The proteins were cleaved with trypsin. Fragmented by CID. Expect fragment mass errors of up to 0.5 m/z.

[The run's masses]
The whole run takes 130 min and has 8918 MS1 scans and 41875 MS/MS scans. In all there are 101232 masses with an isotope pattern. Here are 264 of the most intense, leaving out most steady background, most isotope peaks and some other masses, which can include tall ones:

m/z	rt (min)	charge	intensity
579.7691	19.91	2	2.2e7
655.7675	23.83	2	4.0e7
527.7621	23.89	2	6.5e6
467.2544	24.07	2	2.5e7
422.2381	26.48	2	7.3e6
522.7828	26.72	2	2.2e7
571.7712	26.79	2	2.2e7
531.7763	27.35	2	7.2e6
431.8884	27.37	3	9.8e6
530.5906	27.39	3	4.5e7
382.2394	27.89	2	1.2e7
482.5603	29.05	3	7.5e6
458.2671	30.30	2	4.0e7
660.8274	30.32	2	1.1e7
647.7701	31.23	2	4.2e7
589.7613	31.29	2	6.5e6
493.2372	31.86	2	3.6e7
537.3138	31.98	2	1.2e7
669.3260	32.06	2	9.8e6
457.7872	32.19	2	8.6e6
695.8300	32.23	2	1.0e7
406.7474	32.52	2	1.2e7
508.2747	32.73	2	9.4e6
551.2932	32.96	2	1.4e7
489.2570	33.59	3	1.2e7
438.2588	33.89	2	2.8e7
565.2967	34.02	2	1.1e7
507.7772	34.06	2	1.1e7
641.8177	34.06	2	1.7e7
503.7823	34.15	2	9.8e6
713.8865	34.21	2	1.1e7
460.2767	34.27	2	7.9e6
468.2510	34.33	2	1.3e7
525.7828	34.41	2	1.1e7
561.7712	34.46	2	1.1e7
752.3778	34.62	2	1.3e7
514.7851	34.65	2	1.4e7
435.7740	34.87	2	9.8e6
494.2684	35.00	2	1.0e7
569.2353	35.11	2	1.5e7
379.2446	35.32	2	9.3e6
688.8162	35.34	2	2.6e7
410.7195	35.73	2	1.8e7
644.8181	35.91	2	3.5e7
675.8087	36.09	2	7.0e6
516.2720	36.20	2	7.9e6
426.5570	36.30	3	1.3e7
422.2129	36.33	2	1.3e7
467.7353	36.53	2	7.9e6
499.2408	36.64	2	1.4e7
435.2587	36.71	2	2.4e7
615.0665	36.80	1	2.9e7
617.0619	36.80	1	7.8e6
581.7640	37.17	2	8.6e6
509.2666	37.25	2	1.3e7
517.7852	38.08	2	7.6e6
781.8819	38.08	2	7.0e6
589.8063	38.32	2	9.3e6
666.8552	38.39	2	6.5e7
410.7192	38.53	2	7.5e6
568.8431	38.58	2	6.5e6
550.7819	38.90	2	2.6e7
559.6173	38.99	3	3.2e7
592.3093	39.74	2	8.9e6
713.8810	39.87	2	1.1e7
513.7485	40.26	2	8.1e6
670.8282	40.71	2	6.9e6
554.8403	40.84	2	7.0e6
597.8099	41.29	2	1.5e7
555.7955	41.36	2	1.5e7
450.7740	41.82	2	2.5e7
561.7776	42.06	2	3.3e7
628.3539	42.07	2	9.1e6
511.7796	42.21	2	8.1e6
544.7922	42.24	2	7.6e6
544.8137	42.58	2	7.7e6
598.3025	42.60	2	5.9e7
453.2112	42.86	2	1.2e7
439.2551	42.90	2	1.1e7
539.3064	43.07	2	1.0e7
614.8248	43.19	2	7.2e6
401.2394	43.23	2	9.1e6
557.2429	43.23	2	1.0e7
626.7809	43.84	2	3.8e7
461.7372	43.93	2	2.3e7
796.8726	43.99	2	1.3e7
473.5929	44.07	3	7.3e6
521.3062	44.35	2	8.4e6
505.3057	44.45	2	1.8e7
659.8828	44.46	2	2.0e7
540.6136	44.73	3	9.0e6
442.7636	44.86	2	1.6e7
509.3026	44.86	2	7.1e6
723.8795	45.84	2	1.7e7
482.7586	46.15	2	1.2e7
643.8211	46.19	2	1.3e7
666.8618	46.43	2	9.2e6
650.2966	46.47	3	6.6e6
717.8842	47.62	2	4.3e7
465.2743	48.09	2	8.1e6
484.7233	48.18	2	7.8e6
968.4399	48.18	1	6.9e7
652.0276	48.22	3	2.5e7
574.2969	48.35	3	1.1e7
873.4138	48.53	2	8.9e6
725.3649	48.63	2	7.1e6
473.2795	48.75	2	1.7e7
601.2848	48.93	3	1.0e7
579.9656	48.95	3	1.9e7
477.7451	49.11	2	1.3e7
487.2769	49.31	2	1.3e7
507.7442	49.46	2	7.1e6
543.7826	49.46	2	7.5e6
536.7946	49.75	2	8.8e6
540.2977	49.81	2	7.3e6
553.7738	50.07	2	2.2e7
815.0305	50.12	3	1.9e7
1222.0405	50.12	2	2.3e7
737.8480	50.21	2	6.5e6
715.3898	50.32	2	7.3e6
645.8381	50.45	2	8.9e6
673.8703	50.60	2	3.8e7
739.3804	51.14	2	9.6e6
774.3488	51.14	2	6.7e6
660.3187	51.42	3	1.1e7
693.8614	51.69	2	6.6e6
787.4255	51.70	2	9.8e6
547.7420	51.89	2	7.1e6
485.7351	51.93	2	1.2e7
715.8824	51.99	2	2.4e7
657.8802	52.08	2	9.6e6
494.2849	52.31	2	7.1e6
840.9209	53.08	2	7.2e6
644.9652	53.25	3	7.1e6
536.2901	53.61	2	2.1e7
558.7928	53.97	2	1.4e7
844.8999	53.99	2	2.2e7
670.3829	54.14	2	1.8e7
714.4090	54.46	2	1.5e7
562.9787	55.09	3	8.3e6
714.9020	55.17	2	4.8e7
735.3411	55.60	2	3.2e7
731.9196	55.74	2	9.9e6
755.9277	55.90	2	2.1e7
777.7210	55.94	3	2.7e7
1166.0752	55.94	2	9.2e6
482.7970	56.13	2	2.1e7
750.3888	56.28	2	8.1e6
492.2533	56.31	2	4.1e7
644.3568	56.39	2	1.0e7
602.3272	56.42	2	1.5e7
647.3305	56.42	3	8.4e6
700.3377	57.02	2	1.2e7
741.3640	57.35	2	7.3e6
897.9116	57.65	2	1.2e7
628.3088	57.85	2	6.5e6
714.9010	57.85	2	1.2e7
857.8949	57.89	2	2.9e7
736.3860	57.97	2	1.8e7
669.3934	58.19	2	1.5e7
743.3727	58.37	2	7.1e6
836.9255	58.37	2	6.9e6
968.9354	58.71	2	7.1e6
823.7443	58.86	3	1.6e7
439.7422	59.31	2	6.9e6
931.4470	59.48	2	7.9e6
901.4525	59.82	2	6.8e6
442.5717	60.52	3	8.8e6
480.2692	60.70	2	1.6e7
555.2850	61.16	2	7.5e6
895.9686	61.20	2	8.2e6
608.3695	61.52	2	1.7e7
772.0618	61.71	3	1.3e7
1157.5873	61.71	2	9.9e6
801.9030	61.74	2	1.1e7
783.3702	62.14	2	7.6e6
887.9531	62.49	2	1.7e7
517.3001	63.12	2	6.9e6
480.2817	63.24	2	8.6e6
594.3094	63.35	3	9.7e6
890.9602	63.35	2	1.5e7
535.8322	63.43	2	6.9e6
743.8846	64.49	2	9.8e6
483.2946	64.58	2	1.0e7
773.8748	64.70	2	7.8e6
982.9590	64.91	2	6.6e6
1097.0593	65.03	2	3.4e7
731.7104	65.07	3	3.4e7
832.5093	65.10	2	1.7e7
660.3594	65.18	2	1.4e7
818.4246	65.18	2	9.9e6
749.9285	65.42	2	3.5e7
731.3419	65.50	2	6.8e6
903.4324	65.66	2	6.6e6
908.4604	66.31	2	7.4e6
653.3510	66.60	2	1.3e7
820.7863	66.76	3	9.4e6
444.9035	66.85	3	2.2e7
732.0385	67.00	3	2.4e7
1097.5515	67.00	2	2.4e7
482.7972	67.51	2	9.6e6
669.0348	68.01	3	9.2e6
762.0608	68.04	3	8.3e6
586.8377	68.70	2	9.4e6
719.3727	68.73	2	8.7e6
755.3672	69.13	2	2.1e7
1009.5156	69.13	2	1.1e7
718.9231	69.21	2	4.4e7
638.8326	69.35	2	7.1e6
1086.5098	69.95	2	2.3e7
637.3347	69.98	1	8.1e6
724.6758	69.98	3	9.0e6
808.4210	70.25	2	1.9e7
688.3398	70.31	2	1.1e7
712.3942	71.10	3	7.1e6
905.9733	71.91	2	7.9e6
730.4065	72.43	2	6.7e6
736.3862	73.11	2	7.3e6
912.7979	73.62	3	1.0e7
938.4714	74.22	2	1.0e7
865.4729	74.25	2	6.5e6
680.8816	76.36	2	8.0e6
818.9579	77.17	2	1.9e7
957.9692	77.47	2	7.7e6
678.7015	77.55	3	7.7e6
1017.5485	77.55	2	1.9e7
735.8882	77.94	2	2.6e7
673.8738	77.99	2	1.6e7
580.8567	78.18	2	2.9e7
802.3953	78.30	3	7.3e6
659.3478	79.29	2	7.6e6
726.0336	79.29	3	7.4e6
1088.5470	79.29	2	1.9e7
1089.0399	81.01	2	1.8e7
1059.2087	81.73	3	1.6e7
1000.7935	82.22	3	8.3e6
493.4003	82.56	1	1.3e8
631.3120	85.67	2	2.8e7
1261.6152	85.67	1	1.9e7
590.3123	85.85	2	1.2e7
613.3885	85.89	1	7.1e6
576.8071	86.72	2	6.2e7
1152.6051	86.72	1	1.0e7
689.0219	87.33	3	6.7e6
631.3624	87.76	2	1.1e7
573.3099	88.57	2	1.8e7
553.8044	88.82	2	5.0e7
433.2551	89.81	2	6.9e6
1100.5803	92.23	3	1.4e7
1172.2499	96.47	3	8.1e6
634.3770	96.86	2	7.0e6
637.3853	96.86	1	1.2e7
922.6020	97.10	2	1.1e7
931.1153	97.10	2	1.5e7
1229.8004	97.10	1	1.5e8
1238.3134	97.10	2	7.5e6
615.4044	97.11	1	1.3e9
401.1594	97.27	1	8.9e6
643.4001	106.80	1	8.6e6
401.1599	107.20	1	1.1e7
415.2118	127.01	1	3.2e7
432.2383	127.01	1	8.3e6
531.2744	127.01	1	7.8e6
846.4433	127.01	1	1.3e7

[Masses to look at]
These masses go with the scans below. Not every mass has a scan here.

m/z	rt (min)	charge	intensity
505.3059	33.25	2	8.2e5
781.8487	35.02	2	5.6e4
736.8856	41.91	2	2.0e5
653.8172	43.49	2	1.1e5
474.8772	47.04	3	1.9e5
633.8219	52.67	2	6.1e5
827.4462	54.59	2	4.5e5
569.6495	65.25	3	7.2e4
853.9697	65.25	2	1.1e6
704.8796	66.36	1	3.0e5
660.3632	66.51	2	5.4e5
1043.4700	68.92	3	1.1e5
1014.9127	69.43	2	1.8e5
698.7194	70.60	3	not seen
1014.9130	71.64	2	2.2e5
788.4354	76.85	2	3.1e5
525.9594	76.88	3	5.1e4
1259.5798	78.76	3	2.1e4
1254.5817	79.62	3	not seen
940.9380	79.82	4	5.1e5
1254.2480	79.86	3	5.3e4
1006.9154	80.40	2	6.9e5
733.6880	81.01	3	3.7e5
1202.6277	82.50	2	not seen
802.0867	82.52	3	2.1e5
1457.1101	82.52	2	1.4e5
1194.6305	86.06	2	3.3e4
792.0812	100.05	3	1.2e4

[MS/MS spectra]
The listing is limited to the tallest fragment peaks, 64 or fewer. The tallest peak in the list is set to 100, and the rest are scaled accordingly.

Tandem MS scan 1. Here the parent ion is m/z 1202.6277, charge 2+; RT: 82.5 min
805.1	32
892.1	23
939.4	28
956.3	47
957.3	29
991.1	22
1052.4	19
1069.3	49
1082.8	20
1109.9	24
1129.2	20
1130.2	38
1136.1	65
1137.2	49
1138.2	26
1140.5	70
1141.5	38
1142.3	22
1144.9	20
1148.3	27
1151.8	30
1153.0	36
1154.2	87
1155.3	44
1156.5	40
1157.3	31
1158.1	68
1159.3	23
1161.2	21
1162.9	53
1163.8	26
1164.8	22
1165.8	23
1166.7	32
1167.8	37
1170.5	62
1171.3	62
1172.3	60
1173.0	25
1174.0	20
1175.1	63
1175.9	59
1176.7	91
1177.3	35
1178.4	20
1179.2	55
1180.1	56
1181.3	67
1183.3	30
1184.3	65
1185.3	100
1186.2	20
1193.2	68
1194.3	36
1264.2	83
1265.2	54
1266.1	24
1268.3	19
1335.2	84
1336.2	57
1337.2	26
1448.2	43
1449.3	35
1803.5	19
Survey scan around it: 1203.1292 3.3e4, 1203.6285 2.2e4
Candidate: AIGFIVGANILAAGPFSGGSM[Oxidation]NPAR (confidence 65%); or another sequence or form (confidence 35%)
Interpreted peaks:
m/z 805.1: y8
m/z 892.1: y9
m/z 939.4: b10-17
m/z 956.3: b10
m/z 957.3: b10 isotope
m/z 1052.4: b11-17
m/z 1069.3: b11
m/z 1136.1: y11
m/z 1137.2: y11 isotope
m/z 1140.5: b12
m/z 1141.5: b12 isotope
m/z 1166.7: y24(2+)
m/z 1193.2: y12
m/z 1194.3: y12 isotope
m/z 1264.2: y13
m/z 1265.2: y13 isotope
m/z 1268.3: b14
m/z 1335.2: y14
m/z 1336.2: y14 isotope
m/z 1803.5: y19

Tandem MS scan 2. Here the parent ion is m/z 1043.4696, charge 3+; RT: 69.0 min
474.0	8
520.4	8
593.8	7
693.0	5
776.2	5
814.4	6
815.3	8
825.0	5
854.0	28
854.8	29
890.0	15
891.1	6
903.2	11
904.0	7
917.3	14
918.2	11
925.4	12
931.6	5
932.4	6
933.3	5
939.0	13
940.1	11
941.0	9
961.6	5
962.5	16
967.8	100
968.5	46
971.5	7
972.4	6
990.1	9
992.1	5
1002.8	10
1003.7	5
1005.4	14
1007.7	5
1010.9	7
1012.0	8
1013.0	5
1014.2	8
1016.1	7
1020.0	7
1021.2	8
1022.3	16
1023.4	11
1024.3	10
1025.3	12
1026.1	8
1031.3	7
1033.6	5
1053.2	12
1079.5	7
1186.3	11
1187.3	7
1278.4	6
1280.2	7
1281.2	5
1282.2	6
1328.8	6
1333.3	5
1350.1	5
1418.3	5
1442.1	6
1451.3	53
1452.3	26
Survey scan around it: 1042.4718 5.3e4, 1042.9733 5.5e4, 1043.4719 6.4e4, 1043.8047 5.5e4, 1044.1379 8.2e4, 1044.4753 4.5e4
Candidate: NLPSYC[Carbamidomethyl]TDHM[Oxidation]DPTSC[Carbamidomethyl]FFPQNLINNVK (confidence 90%)
Interpreted peaks:
m/z 474.0: y4
m/z 520.4: y9(2+)
m/z 593.8: y10(2+)
m/z 814.4: y7
m/z 967.8: y24(3+)
m/z 1012.0: y17-18(2+)
m/z 1021.2: y17(2+)
m/z 1451.3: y24(2+)

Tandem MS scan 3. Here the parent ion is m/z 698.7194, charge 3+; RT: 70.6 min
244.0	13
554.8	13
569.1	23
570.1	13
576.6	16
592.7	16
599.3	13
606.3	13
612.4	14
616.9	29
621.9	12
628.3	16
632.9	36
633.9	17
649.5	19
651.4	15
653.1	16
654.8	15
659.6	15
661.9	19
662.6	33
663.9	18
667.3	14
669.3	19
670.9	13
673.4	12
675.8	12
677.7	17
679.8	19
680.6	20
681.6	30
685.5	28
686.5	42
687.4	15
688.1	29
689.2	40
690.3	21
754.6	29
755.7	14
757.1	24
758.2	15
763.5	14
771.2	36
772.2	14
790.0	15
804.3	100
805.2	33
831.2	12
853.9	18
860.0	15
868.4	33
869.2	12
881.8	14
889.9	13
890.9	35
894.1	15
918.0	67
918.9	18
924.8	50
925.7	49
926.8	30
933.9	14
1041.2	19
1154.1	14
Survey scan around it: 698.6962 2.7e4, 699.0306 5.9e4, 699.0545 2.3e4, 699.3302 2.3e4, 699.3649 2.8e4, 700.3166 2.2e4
Candidate: AIEIAAGELIAVATPGEVNQK (confidence 90%)
Interpreted peaks:
m/z 569.1: b6
m/z 616.9: y5
m/z 662.6: b14(2+)
m/z 763.5: y15(2+)
m/z 771.2: y7
m/z 772.2: y7 isotope
m/z 804.3: b17(2+)
m/z 868.4: b9
m/z 890.9: y18(2+)

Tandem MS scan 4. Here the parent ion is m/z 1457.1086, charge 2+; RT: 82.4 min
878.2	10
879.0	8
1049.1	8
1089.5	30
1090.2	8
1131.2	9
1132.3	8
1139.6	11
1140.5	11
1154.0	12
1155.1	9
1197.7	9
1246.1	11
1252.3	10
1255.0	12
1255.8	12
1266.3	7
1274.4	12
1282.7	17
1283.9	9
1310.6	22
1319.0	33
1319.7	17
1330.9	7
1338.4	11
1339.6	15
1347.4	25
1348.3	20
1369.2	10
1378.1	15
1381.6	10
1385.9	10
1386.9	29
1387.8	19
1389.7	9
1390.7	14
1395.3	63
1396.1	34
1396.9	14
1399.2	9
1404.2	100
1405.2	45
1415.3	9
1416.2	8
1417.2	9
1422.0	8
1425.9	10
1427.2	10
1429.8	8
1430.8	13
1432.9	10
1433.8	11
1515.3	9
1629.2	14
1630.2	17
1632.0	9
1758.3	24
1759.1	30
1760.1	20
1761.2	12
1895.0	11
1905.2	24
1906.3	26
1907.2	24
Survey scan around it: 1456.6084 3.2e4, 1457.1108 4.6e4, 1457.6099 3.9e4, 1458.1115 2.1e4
Candidate: no peptide assigned

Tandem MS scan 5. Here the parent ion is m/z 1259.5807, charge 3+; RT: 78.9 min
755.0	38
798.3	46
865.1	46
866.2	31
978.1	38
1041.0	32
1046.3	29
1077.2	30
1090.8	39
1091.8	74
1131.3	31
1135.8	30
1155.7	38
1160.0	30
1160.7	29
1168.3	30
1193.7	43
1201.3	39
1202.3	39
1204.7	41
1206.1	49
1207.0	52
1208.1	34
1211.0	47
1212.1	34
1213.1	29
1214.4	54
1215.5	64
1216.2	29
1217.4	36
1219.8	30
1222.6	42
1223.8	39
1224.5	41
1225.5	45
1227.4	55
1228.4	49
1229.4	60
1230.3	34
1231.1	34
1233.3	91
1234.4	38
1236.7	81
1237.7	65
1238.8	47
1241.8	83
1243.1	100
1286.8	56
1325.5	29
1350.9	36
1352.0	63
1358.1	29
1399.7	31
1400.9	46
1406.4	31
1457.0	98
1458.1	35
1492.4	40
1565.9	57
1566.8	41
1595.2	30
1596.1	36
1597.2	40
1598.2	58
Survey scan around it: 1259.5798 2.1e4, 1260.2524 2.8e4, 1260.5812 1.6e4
Candidate: LC[Carbamidomethyl]HM[Oxidation]TLSHDNTGPDPSWDVEYVEVIAFTDNAVK (confidence 90%)
Interpreted peaks:
m/z 1090.8: b19(2+)
m/z 1091.8: y19(2+)
m/z 1207.0: y11
m/z 1208.1: y11 isotope
m/z 1216.2: y32-18(3+)
m/z 1236.7: b21(2+)
m/z 1350.9: b23(2+)
m/z 1457.0: b25(2+)
m/z 1492.4: b26(2+)
m/z 1565.9: b27(2+)

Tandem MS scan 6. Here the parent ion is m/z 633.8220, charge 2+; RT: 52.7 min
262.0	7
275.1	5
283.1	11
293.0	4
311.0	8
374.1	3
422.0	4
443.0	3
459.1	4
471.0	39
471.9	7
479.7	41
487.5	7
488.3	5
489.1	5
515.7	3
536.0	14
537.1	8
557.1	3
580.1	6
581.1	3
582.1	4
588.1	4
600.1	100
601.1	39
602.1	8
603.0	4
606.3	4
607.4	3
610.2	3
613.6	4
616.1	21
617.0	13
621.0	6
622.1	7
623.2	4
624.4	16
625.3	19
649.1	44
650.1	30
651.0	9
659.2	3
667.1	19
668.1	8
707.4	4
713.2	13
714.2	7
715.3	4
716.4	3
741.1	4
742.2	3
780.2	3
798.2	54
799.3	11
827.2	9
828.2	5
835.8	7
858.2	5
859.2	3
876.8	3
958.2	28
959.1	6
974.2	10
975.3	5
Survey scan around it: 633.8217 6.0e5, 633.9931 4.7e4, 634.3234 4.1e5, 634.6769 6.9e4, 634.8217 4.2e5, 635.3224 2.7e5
Candidate: EYFNLPEVQK (confidence 99%)
Interpreted peaks:
m/z 293.0: b2
m/z 374.1: y3
m/z 422.0: b3-18
m/z 536.0: b4-18
m/z 582.1: y5-18
m/z 600.1: y5
m/z 601.1: y5 isotope
m/z 624.4: p-18(2+)
m/z 649.1: b5-18
m/z 667.1: b5
m/z 668.1: b5 isotope
m/z 713.2: y6
m/z 714.2: y6 isotope
m/z 827.2: y7
m/z 828.2: y7 isotope
m/z 974.2: y8 or b8-18

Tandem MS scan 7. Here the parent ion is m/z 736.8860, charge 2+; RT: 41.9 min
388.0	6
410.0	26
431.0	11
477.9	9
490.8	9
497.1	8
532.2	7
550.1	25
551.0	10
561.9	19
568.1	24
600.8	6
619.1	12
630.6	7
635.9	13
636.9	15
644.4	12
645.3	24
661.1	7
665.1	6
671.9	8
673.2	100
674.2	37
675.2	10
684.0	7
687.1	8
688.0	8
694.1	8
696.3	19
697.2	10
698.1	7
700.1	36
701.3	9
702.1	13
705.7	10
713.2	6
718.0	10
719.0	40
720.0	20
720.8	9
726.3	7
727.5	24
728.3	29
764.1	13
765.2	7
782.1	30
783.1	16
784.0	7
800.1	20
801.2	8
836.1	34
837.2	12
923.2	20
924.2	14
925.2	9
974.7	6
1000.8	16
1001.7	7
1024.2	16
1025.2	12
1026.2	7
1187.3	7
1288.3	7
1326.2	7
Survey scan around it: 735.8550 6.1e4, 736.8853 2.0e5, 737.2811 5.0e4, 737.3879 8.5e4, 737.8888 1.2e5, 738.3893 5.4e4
Candidate: AITYTSYPSTLQK (confidence 99%)
Interpreted peaks:
m/z 388.0: y3
m/z 431.0: b4-18
m/z 550.1: b5
m/z 551.0: b5 isotope
m/z 619.1: b6-18
m/z 636.9: b6
m/z 673.2: y6
m/z 674.2: y6 isotope
m/z 727.5: p-18(2+)
m/z 782.1: b7-18
m/z 783.1: b7-18 isotope
m/z 800.1: b7
m/z 801.2: b7 isotope
m/z 836.1: y7
m/z 837.2: y7 isotope
m/z 923.2: y8
m/z 924.2: y8 isotope
m/z 1024.2: y9
m/z 1025.2: y9 isotope
m/z 1187.3: y10
m/z 1288.3: y11

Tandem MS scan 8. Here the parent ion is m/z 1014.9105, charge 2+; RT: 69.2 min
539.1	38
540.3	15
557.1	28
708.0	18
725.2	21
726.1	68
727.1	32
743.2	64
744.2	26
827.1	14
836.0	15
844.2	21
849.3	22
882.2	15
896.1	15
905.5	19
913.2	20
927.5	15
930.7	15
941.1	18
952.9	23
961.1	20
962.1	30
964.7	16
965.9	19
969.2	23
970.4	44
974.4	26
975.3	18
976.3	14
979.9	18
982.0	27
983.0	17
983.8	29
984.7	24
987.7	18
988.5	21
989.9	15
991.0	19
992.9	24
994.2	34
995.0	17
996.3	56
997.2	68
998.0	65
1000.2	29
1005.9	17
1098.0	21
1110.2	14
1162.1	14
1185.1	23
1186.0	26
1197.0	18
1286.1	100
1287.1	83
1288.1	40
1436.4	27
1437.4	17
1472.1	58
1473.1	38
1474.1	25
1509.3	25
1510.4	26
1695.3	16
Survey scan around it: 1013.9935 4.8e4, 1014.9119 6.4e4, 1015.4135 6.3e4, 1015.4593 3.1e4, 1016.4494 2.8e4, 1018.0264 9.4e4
Candidate: DNLTLWTSDM[Oxidation]QDQMDEA (confidence 99%)
Interpreted peaks:
m/z 539.1: b5-18
m/z 540.3: b5-18 isotope
m/z 557.1: b5
m/z 708.0: y6
m/z 725.2: b6-18
m/z 726.1: b6-17
m/z 727.1: b6-17 isotope
m/z 743.2: b6
m/z 744.2: b6 isotope
m/z 827.1: b7-17
m/z 836.0: y7
m/z 844.2: b7
m/z 913.2: b8-18
m/z 1005.9: p-18(2+)
m/z 1098.0: y9
m/z 1185.1: y10
m/z 1286.1: y11
m/z 1287.1: y11 isotope
m/z 1436.4: b12
m/z 1437.4: b12 isotope
m/z 1472.1: y12
m/z 1473.1: y12 isotope

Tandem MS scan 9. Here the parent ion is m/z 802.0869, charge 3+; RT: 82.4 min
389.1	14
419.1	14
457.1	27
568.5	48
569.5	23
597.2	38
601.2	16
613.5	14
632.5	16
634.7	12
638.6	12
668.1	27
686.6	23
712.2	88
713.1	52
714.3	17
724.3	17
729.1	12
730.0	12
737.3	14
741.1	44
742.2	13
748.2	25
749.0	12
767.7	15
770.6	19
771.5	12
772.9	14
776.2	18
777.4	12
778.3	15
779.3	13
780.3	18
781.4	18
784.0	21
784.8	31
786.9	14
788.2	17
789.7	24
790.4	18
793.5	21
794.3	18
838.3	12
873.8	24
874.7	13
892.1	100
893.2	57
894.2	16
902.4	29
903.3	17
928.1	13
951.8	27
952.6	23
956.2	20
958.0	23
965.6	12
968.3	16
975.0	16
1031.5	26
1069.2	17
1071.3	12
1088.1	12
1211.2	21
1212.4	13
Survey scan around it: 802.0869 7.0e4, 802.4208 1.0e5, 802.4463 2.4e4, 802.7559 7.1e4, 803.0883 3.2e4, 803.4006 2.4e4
Candidate: AIGFIVGANILAAGPFSGGSM[Oxidation]NPAR (confidence 99%)
Interpreted peaks:
m/z 389.1: b4
m/z 457.1: y4
m/z 568.5: y11(2+)
m/z 597.2: y12(2+)
m/z 601.2: b6
m/z 632.5: y13(2+)
m/z 634.7: b14(2+)
m/z 668.1: y14(2+)
m/z 729.1: b8
m/z 748.2: y7
m/z 749.0: y7 isotope
m/z 781.4: y16(2+)
m/z 838.3: y17(2+)
m/z 873.8: y18(2+)
m/z 892.1: y9
m/z 893.2: y9 isotope
m/z 902.4: y19(2+)
m/z 951.8: y20(2+)
m/z 1031.5: b22(2+)

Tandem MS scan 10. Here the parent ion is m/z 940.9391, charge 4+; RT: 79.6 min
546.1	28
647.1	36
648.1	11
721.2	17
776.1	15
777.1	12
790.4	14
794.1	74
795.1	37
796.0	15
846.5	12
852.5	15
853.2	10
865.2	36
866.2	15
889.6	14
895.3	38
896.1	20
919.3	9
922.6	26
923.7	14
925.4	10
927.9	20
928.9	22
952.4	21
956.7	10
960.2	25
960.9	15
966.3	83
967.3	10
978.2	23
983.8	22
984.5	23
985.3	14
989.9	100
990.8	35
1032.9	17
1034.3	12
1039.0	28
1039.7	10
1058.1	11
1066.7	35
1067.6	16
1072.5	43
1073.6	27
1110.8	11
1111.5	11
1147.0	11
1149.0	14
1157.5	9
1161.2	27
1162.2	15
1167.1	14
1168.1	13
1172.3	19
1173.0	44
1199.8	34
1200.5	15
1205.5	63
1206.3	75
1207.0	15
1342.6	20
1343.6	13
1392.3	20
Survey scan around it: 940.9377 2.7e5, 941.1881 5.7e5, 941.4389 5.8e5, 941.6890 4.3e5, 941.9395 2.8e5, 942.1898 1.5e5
Candidate: LC[Carbamidomethyl]HMTLSHDNTGPDPSWDVEYVEVIAFTDNAVK (confidence 99%)
Interpreted peaks:
m/z 546.1: y5
m/z 647.1: y6
m/z 648.1: y6 isotope
m/z 794.1: y7
m/z 795.1: y7 isotope
m/z 865.2: y8
m/z 866.2: y8 isotope
m/z 895.3: b23(3+)
m/z 966.3: b25(3+) or b17-18(2+)
m/z 978.2: y9
m/z 989.9: b26(3+)
m/z 1032.9: b18(2+)
m/z 1072.5: b28(3+)
m/z 1147.0: b20(2+)
m/z 1149.0: y20(2+)
m/z 1205.5: b32(3+)
m/z 1206.3: y11
m/z 1342.6: b23(2+)

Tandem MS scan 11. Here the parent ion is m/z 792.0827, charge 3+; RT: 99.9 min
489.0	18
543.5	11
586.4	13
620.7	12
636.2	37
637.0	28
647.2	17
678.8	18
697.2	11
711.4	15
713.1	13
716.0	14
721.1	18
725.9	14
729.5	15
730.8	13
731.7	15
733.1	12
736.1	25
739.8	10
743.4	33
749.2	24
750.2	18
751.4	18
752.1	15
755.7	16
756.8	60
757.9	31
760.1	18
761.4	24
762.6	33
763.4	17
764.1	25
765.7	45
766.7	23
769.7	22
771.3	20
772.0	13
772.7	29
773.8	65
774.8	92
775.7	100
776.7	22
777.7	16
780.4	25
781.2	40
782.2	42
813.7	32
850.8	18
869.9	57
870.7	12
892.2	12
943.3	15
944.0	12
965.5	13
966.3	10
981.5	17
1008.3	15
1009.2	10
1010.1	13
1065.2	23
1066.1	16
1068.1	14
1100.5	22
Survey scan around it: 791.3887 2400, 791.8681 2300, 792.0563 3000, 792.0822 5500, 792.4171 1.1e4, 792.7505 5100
Candidate: IEIDDPQIQAIEFLIFNEAR (confidence 90%)
Interpreted peaks:
m/z 586.4: b5
m/z 636.2: y5
m/z 725.9: y12(2+)
m/z 749.2: y6
m/z 756.8: b13(2+)
m/z 813.7: b14(2+)
m/z 869.9: b15(2+)
m/z 1010.1: y17(2+)
m/z 1065.2: b18(2+)
m/z 1100.5: b19(2+)

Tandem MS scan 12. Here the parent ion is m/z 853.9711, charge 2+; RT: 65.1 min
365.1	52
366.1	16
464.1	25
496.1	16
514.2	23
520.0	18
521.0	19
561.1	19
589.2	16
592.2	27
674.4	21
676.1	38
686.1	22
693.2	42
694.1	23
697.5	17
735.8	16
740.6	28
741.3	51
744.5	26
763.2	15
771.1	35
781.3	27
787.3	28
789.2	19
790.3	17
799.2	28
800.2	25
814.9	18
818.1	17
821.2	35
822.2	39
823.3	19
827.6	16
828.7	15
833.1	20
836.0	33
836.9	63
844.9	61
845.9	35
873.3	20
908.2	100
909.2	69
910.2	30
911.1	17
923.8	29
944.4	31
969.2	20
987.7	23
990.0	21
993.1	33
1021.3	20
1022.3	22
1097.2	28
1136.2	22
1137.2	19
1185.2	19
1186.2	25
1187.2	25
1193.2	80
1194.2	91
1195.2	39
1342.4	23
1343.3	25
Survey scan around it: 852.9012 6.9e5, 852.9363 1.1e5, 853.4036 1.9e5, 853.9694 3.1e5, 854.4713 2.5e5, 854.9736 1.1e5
Candidate: LLSSLGDLSQTQVFAK (confidence 99%)
Interpreted peaks:
m/z 365.1: y3
m/z 366.1: y3 isotope
m/z 464.1: y4
m/z 496.1: b5-18
m/z 514.2: b5
m/z 592.2: y5
m/z 686.1: b7
m/z 693.2: y6
m/z 694.1: y6 isotope
m/z 740.6: y14(2+)
m/z 781.3: b8-18
m/z 799.2: b8
m/z 821.2: y7
m/z 844.9: p-18(2+)
m/z 908.2: y8
m/z 909.2: y8 isotope
m/z 1021.3: y9
m/z 1136.2: y10
m/z 1137.2: y10 isotope
m/z 1193.2: y11
m/z 1342.4: b13

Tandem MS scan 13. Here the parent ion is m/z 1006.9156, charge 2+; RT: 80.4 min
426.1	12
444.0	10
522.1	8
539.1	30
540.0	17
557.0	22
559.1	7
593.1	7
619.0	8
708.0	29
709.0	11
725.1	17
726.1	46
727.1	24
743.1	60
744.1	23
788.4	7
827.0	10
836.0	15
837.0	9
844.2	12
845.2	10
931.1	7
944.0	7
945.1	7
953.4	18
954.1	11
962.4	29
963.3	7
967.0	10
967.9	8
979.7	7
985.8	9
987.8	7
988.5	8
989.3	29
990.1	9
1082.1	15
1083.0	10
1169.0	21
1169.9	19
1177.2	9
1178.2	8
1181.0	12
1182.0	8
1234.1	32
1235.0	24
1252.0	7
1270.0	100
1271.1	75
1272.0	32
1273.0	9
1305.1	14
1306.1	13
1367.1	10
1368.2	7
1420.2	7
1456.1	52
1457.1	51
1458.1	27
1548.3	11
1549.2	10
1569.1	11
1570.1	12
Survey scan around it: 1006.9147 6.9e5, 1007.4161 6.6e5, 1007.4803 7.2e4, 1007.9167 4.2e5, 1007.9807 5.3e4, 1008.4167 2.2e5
Against scan 8, the neutral mass is about 15.99 Da lighter. Shared peaks include scan 8's b5, b6, b7, y6 and y7. Shifted by that mass: scan 8's b12 to 1420.2, y9 to 1082.1, y10 to 1169.0, y11 to 1270.0, y12 to 1456.1.
Candidate: DNLTLWTSDMQDQMDEA (confidence 99%)
Interpreted peaks:
m/z 426.1: b4-18
m/z 444.0: b4
m/z 539.1: b5-18
m/z 557.0: b5
m/z 593.1: y5
m/z 708.0: y6
m/z 709.0: y6 isotope
m/z 725.1: b6-18
m/z 726.1: b6-17
m/z 727.1: b6-17 isotope
m/z 743.1: b6
m/z 744.1: b6 isotope
m/z 827.0: b7-17
m/z 836.0: y7
m/z 837.0: y7 isotope
m/z 844.2: b7
m/z 931.1: b8
m/z 967.0: y8
m/z 967.9: y8 isotope
m/z 1082.1: y9
m/z 1083.0: y9 isotope
m/z 1169.0: y10
m/z 1169.9: y10 isotope
m/z 1177.2: b10
m/z 1178.2: b10 isotope
m/z 1252.0: y11-18
m/z 1270.0: y11
m/z 1271.1: y11 isotope
m/z 1305.1: b11
m/z 1306.1: b11 isotope
m/z 1420.2: b12
m/z 1456.1: y12
m/z 1457.1: y12 isotope
m/z 1548.3: b13
m/z 1549.2: b13 isotope

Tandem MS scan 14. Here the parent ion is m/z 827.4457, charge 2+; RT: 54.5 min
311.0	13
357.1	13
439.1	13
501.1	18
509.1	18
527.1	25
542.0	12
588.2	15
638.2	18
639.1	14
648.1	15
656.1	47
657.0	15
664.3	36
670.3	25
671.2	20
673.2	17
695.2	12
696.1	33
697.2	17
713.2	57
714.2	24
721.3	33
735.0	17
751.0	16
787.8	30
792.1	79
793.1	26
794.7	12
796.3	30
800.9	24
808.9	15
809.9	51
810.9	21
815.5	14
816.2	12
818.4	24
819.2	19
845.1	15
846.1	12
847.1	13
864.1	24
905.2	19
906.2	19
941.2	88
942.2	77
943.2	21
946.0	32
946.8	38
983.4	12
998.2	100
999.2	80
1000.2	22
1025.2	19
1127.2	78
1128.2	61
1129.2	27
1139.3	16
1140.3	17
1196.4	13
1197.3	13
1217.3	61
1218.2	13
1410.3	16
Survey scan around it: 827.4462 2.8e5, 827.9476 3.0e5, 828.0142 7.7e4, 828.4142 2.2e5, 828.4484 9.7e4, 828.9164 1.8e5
Candidate: LVNSLEGPPVFEQPK (confidence 99%)
Interpreted peaks:
m/z 501.1: y4
m/z 509.1: b5-18
m/z 527.1: b5
m/z 638.2: b6-18
m/z 648.1: y5
m/z 656.1: b6
m/z 657.0: b6 isotope
m/z 664.3: y12(2+)
m/z 696.1: b7-17
m/z 697.2: b7-17 isotope
m/z 713.2: b7
m/z 714.2: b7 isotope
m/z 721.3: y13(2+)
m/z 792.1: b8-18
m/z 818.4: p-18(2+)
m/z 941.2: y8
m/z 998.2: y9
m/z 999.2: y9 isotope
m/z 1127.2: y10
m/z 1128.2: y10 isotope

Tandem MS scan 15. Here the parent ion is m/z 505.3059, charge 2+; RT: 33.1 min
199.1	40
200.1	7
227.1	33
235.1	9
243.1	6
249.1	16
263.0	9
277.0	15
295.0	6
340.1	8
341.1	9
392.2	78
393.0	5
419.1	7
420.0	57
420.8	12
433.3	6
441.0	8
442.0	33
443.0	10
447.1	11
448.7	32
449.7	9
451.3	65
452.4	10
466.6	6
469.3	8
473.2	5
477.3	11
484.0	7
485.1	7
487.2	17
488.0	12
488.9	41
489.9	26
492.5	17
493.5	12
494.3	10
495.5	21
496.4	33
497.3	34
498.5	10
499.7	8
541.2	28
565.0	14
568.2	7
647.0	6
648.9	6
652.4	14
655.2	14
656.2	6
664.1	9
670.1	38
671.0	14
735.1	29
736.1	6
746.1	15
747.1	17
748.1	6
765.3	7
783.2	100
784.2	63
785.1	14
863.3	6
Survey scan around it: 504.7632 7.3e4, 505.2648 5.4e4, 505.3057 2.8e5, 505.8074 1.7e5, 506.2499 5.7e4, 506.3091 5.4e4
Candidate: LLLEVTGHK (confidence 99%)
Interpreted peaks:
m/z 199.1: a2
m/z 227.1: b2
m/z 340.1: b3
m/z 341.1: y3
m/z 392.2: y7(2+)
m/z 442.0: y4
m/z 443.0: y4 isotope
m/z 448.7: y8(2+)
m/z 469.3: b4
m/z 496.4: p-18(2+)
m/z 541.2: y5
m/z 568.2: b5
m/z 670.1: y6
m/z 671.0: y6 isotope
m/z 765.3: y7-18
m/z 783.2: y7
m/z 784.2: y7 isotope
m/z 863.3: b8

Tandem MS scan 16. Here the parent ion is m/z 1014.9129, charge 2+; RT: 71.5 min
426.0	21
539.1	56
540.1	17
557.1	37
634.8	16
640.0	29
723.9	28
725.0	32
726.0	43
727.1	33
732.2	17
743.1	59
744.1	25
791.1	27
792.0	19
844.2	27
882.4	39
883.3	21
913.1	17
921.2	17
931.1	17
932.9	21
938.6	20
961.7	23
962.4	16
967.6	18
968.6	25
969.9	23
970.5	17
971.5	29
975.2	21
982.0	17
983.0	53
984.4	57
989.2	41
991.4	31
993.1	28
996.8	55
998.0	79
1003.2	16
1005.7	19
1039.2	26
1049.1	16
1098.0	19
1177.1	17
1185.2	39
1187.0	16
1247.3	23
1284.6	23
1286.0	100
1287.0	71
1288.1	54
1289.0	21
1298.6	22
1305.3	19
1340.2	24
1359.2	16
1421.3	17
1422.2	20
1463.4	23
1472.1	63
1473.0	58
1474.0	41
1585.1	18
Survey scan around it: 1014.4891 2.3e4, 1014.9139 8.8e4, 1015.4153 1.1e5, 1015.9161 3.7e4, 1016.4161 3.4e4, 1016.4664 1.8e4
Same precursor as scan 8, but 2 min later. A modification may sit on another residue here, which would move the fragments between the two sites. Recurring here: that scan's b5, b6, b7, y9, y10, y11 and y12.
Candidate: DNLTLWTSDMQDQM[Oxidation]DEA (confidence 80%); or DNLTLWTSDM[Oxidation]QDQMDEA (confidence 10%)
These differ only in where the modification sits.
Interpreted peaks (top candidate):
m/z 426.0: b4-18
m/z 539.1: b5-18
m/z 557.1: b5
m/z 723.9: y6
m/z 725.0: b6-18
m/z 726.0: b6-17
m/z 743.1: b6
m/z 744.1: b6 isotope
m/z 844.2: b7
m/z 913.1: b8-18
m/z 931.1: b8
m/z 983.0: y8
m/z 1005.7: p-18(2+)
m/z 1098.0: y9
m/z 1177.1: b10
m/z 1185.2: y10
m/z 1286.0: y11
m/z 1287.0: y11 isotope
m/z 1305.3: b11
m/z 1472.1: y12
m/z 1473.0: y12 isotope

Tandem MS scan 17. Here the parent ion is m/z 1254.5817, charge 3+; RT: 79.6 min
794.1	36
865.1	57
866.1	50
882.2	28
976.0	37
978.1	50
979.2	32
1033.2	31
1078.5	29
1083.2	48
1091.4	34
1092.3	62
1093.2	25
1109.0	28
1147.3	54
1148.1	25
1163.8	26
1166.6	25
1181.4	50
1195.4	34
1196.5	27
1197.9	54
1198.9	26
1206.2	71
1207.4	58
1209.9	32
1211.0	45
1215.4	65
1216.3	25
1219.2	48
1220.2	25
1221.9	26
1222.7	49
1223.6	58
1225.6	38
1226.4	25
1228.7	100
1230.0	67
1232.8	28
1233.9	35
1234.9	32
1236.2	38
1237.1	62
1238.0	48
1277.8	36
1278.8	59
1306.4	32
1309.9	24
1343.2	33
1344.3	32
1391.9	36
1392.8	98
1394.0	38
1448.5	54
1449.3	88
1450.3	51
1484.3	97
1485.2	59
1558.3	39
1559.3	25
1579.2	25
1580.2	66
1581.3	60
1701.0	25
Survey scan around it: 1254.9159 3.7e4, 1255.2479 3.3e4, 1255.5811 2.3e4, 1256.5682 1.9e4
Candidate: LC[Carbamidomethyl]HMTLSHDNTGPDPSWDVEYVEVIAFTDNAVK as its M+1 isotope (confidence 80%); or another sequence or form (confidence 20%)
Interpreted peaks:
m/z 794.1: y7
m/z 865.1: y8
m/z 882.2: b16(2+)
m/z 978.1: y9
m/z 979.2: y9 isotope
m/z 1091.4: y19(2+)
m/z 1197.9: y21(2+)
m/z 1206.2: y11
m/z 1207.4: y11 isotope
m/z 1228.7: b21(2+)
m/z 1277.8: b22(2+)
m/z 1391.9: b24(2+)
m/z 1448.5: b25(2+)
m/z 1484.3: b26(2+)
m/z 1579.2: b14

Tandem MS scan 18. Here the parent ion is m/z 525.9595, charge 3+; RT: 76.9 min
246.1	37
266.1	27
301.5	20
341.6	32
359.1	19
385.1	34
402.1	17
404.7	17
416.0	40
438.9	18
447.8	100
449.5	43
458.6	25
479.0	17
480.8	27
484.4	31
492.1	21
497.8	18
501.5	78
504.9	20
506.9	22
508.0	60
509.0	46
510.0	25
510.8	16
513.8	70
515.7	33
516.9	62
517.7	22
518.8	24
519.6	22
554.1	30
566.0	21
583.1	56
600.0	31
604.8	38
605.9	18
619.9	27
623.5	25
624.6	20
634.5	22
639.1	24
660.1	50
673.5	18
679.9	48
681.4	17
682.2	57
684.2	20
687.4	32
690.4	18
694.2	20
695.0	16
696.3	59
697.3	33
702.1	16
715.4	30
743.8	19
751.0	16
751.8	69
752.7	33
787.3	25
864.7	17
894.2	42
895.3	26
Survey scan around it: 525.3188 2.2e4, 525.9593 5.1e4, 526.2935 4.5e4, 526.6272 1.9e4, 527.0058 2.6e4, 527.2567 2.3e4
Candidate: AIGVELVSFEEAIAK (confidence 99%)
Interpreted peaks:
m/z 266.1: y5(2+)
m/z 341.6: b7(2+)
m/z 385.1: b8(2+)
m/z 402.1: y4
m/z 447.8: y8(2+)
m/z 458.6: b9(2+)
m/z 554.1: y10(2+)
m/z 583.1: b6
m/z 660.1: y6
m/z 679.9: b13(2+)
m/z 682.2: b7
m/z 696.3: y13(2+)
m/z 715.4: b14(2+)
m/z 894.2: y8
m/z 895.3: y8 isotope

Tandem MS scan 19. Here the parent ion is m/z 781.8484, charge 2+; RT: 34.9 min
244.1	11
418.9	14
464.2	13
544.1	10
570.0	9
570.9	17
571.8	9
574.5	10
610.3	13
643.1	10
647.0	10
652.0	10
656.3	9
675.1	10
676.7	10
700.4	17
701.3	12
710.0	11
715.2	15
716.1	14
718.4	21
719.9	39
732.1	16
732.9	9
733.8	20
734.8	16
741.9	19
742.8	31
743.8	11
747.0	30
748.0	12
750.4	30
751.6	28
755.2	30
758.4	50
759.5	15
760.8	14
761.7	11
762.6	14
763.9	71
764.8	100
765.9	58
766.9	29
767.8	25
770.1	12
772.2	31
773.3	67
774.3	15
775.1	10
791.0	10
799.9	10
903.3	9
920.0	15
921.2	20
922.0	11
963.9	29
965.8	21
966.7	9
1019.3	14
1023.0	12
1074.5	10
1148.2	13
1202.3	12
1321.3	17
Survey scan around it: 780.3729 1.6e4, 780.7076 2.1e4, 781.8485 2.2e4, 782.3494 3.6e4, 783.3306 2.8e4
Candidate: TPSEEVEASEMEPK (confidence 90%)
Interpreted peaks:
m/z 244.1: y2
m/z 544.1: b5
m/z 643.1: b6
m/z 772.2: b7
m/z 1019.3: y9

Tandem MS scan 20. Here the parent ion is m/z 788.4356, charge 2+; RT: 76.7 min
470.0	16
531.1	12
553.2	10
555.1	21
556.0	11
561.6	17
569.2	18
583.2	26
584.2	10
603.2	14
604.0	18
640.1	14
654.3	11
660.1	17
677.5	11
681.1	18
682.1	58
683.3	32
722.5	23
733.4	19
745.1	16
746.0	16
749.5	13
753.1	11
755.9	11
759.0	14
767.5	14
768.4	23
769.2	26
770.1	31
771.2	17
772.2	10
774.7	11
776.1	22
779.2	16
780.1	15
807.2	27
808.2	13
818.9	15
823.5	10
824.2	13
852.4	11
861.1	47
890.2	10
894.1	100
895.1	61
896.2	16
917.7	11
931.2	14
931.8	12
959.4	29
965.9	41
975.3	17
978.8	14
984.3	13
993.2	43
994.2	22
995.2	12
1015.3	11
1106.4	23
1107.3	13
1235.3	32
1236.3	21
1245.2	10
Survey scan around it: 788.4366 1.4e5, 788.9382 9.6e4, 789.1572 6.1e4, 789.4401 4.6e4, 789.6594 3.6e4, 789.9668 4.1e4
Same neutral mass as scan 18, in a different charge state and at about the same time. Shared peaks include that scan's b6, b7, y6 and y8.
Candidate: AIGVELVSFEEAIAK (confidence 99%)
Interpreted peaks:
m/z 470.0: b5
m/z 531.1: y5
m/z 555.1: a6
m/z 583.2: b6
m/z 584.2: b6 isotope
m/z 660.1: y6
m/z 682.1: b7
m/z 683.3: b7 isotope
m/z 769.2: b8
m/z 779.2: p-18(2+)
m/z 807.2: y7
m/z 808.2: y7 isotope
m/z 894.1: y8
m/z 895.1: y8 isotope
m/z 993.2: y9
m/z 994.2: y9 isotope
m/z 1106.4: y10
m/z 1107.3: y10 isotope
m/z 1235.3: y11
m/z 1236.3: y11 isotope
m/z 1245.2: b12

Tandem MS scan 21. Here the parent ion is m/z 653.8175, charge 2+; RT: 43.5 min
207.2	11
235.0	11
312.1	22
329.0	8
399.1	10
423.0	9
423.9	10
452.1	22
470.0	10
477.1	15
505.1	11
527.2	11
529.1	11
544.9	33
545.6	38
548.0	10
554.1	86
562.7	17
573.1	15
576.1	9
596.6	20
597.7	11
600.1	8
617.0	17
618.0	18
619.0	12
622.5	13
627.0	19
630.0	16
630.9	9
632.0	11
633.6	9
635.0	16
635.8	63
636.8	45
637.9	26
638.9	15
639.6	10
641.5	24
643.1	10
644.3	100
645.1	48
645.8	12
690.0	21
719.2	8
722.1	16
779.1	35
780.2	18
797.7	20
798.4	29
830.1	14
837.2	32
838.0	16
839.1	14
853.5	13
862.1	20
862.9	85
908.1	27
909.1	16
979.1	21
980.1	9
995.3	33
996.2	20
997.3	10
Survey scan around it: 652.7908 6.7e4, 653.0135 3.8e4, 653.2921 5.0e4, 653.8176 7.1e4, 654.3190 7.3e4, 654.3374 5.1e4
Candidate: DPVSAFNVSADGK (confidence 99%)
Interpreted peaks:
m/z 312.1: b3
m/z 399.1: b4
m/z 452.1: b5-18
m/z 470.0: b5
m/z 477.1: y5
m/z 576.1: y6
m/z 617.0: b6
m/z 690.0: y7
m/z 830.1: b8
m/z 837.2: y8
m/z 838.0: y8 isotope
m/z 908.1: y9
m/z 909.1: y9 isotope
m/z 995.3: y10
m/z 996.2: y10 isotope

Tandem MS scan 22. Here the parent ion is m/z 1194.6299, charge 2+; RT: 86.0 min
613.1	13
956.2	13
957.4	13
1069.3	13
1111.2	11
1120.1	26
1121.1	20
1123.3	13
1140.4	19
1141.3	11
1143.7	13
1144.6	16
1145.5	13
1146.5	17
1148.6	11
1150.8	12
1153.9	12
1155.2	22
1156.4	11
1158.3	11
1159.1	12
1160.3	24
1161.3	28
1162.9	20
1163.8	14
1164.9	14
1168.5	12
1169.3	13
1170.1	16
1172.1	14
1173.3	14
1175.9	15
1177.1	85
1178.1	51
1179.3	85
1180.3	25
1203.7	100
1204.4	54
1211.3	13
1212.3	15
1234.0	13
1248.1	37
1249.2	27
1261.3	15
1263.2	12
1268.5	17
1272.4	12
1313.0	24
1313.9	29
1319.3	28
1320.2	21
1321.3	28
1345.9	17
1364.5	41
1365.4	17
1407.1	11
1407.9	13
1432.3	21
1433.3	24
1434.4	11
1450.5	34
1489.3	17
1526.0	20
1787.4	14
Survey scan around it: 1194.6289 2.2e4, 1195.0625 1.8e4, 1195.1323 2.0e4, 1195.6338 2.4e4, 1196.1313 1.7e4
Candidate: AIGFIVGANILAAGPFSGGSMNPAR (confidence 30%); or another sequence or form (confidence 70%)
Interpreted peaks:
m/z 956.2: b10
m/z 1069.3: b11
m/z 1120.1: y11
m/z 1121.1: y11 isotope
m/z 1123.3: b12-17
m/z 1140.4: b12
m/z 1141.3: b12 isotope
m/z 1159.1: y12-18 or y24(2+)
m/z 1177.1: y12
m/z 1178.1: y12 isotope
m/z 1211.3: b13
m/z 1248.1: y13
m/z 1249.2: y13 isotope
m/z 1268.5: b14
m/z 1319.3: y14
m/z 1320.2: y14 isotope
m/z 1432.3: y15

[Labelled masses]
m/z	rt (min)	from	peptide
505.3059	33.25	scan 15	LLLEVTGHK
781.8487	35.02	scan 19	TPSEEVEASEMEPK
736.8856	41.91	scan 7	AITYTSYPSTLQK
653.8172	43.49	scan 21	DPVSAFNVSADGK
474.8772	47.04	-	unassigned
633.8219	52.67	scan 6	EYFNLPEVQK
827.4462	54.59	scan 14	LVNSLEGPPVFEQPK
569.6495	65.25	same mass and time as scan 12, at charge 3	LLSSLGDLSQTQVFAK
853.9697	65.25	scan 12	LLSSLGDLSQTQVFAK
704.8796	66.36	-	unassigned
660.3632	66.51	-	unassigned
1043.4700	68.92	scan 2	NLPSYC[Carbamidomethyl]TDHM[Oxidation]DPTSC[Carbamidomethyl]FFPQNLINNVK
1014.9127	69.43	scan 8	DNLTLWTSDM[Oxidation]QDQMDEA
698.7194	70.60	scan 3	AIEIAAGELIAVATPGEVNQK
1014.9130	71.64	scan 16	DNLTLWTSDMQDQM[Oxidation]DEA (site uncertain)
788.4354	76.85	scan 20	AIGVELVSFEEAIAK
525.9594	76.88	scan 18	AIGVELVSFEEAIAK
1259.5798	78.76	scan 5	LC[Carbamidomethyl]HM[Oxidation]TLSHDNTGPDPSWDVEYVEVIAFTDNAVK
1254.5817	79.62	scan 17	LC[Carbamidomethyl]HMTLSHDNTGPDPSWDVEYVEVIAFTDNAVK as its M+1 isotope (uncertain)
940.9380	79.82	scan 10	LC[Carbamidomethyl]HMTLSHDNTGPDPSWDVEYVEVIAFTDNAVK
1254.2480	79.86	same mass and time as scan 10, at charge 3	LC[Carbamidomethyl]HMTLSHDNTGPDPSWDVEYVEVIAFTDNAVK
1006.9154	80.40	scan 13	DNLTLWTSDMQDQMDEA
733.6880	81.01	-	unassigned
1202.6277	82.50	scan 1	AIGFIVGANILAAGPFSGGSM[Oxidation]NPAR (uncertain)
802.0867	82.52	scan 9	AIGFIVGANILAAGPFSGGSM[Oxidation]NPAR
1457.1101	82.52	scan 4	unassigned
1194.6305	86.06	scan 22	AIGFIVGANILAAGPFSGGSMNPAR (only a guess)
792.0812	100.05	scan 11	IEIDDPQIQAIEFLIFNEAR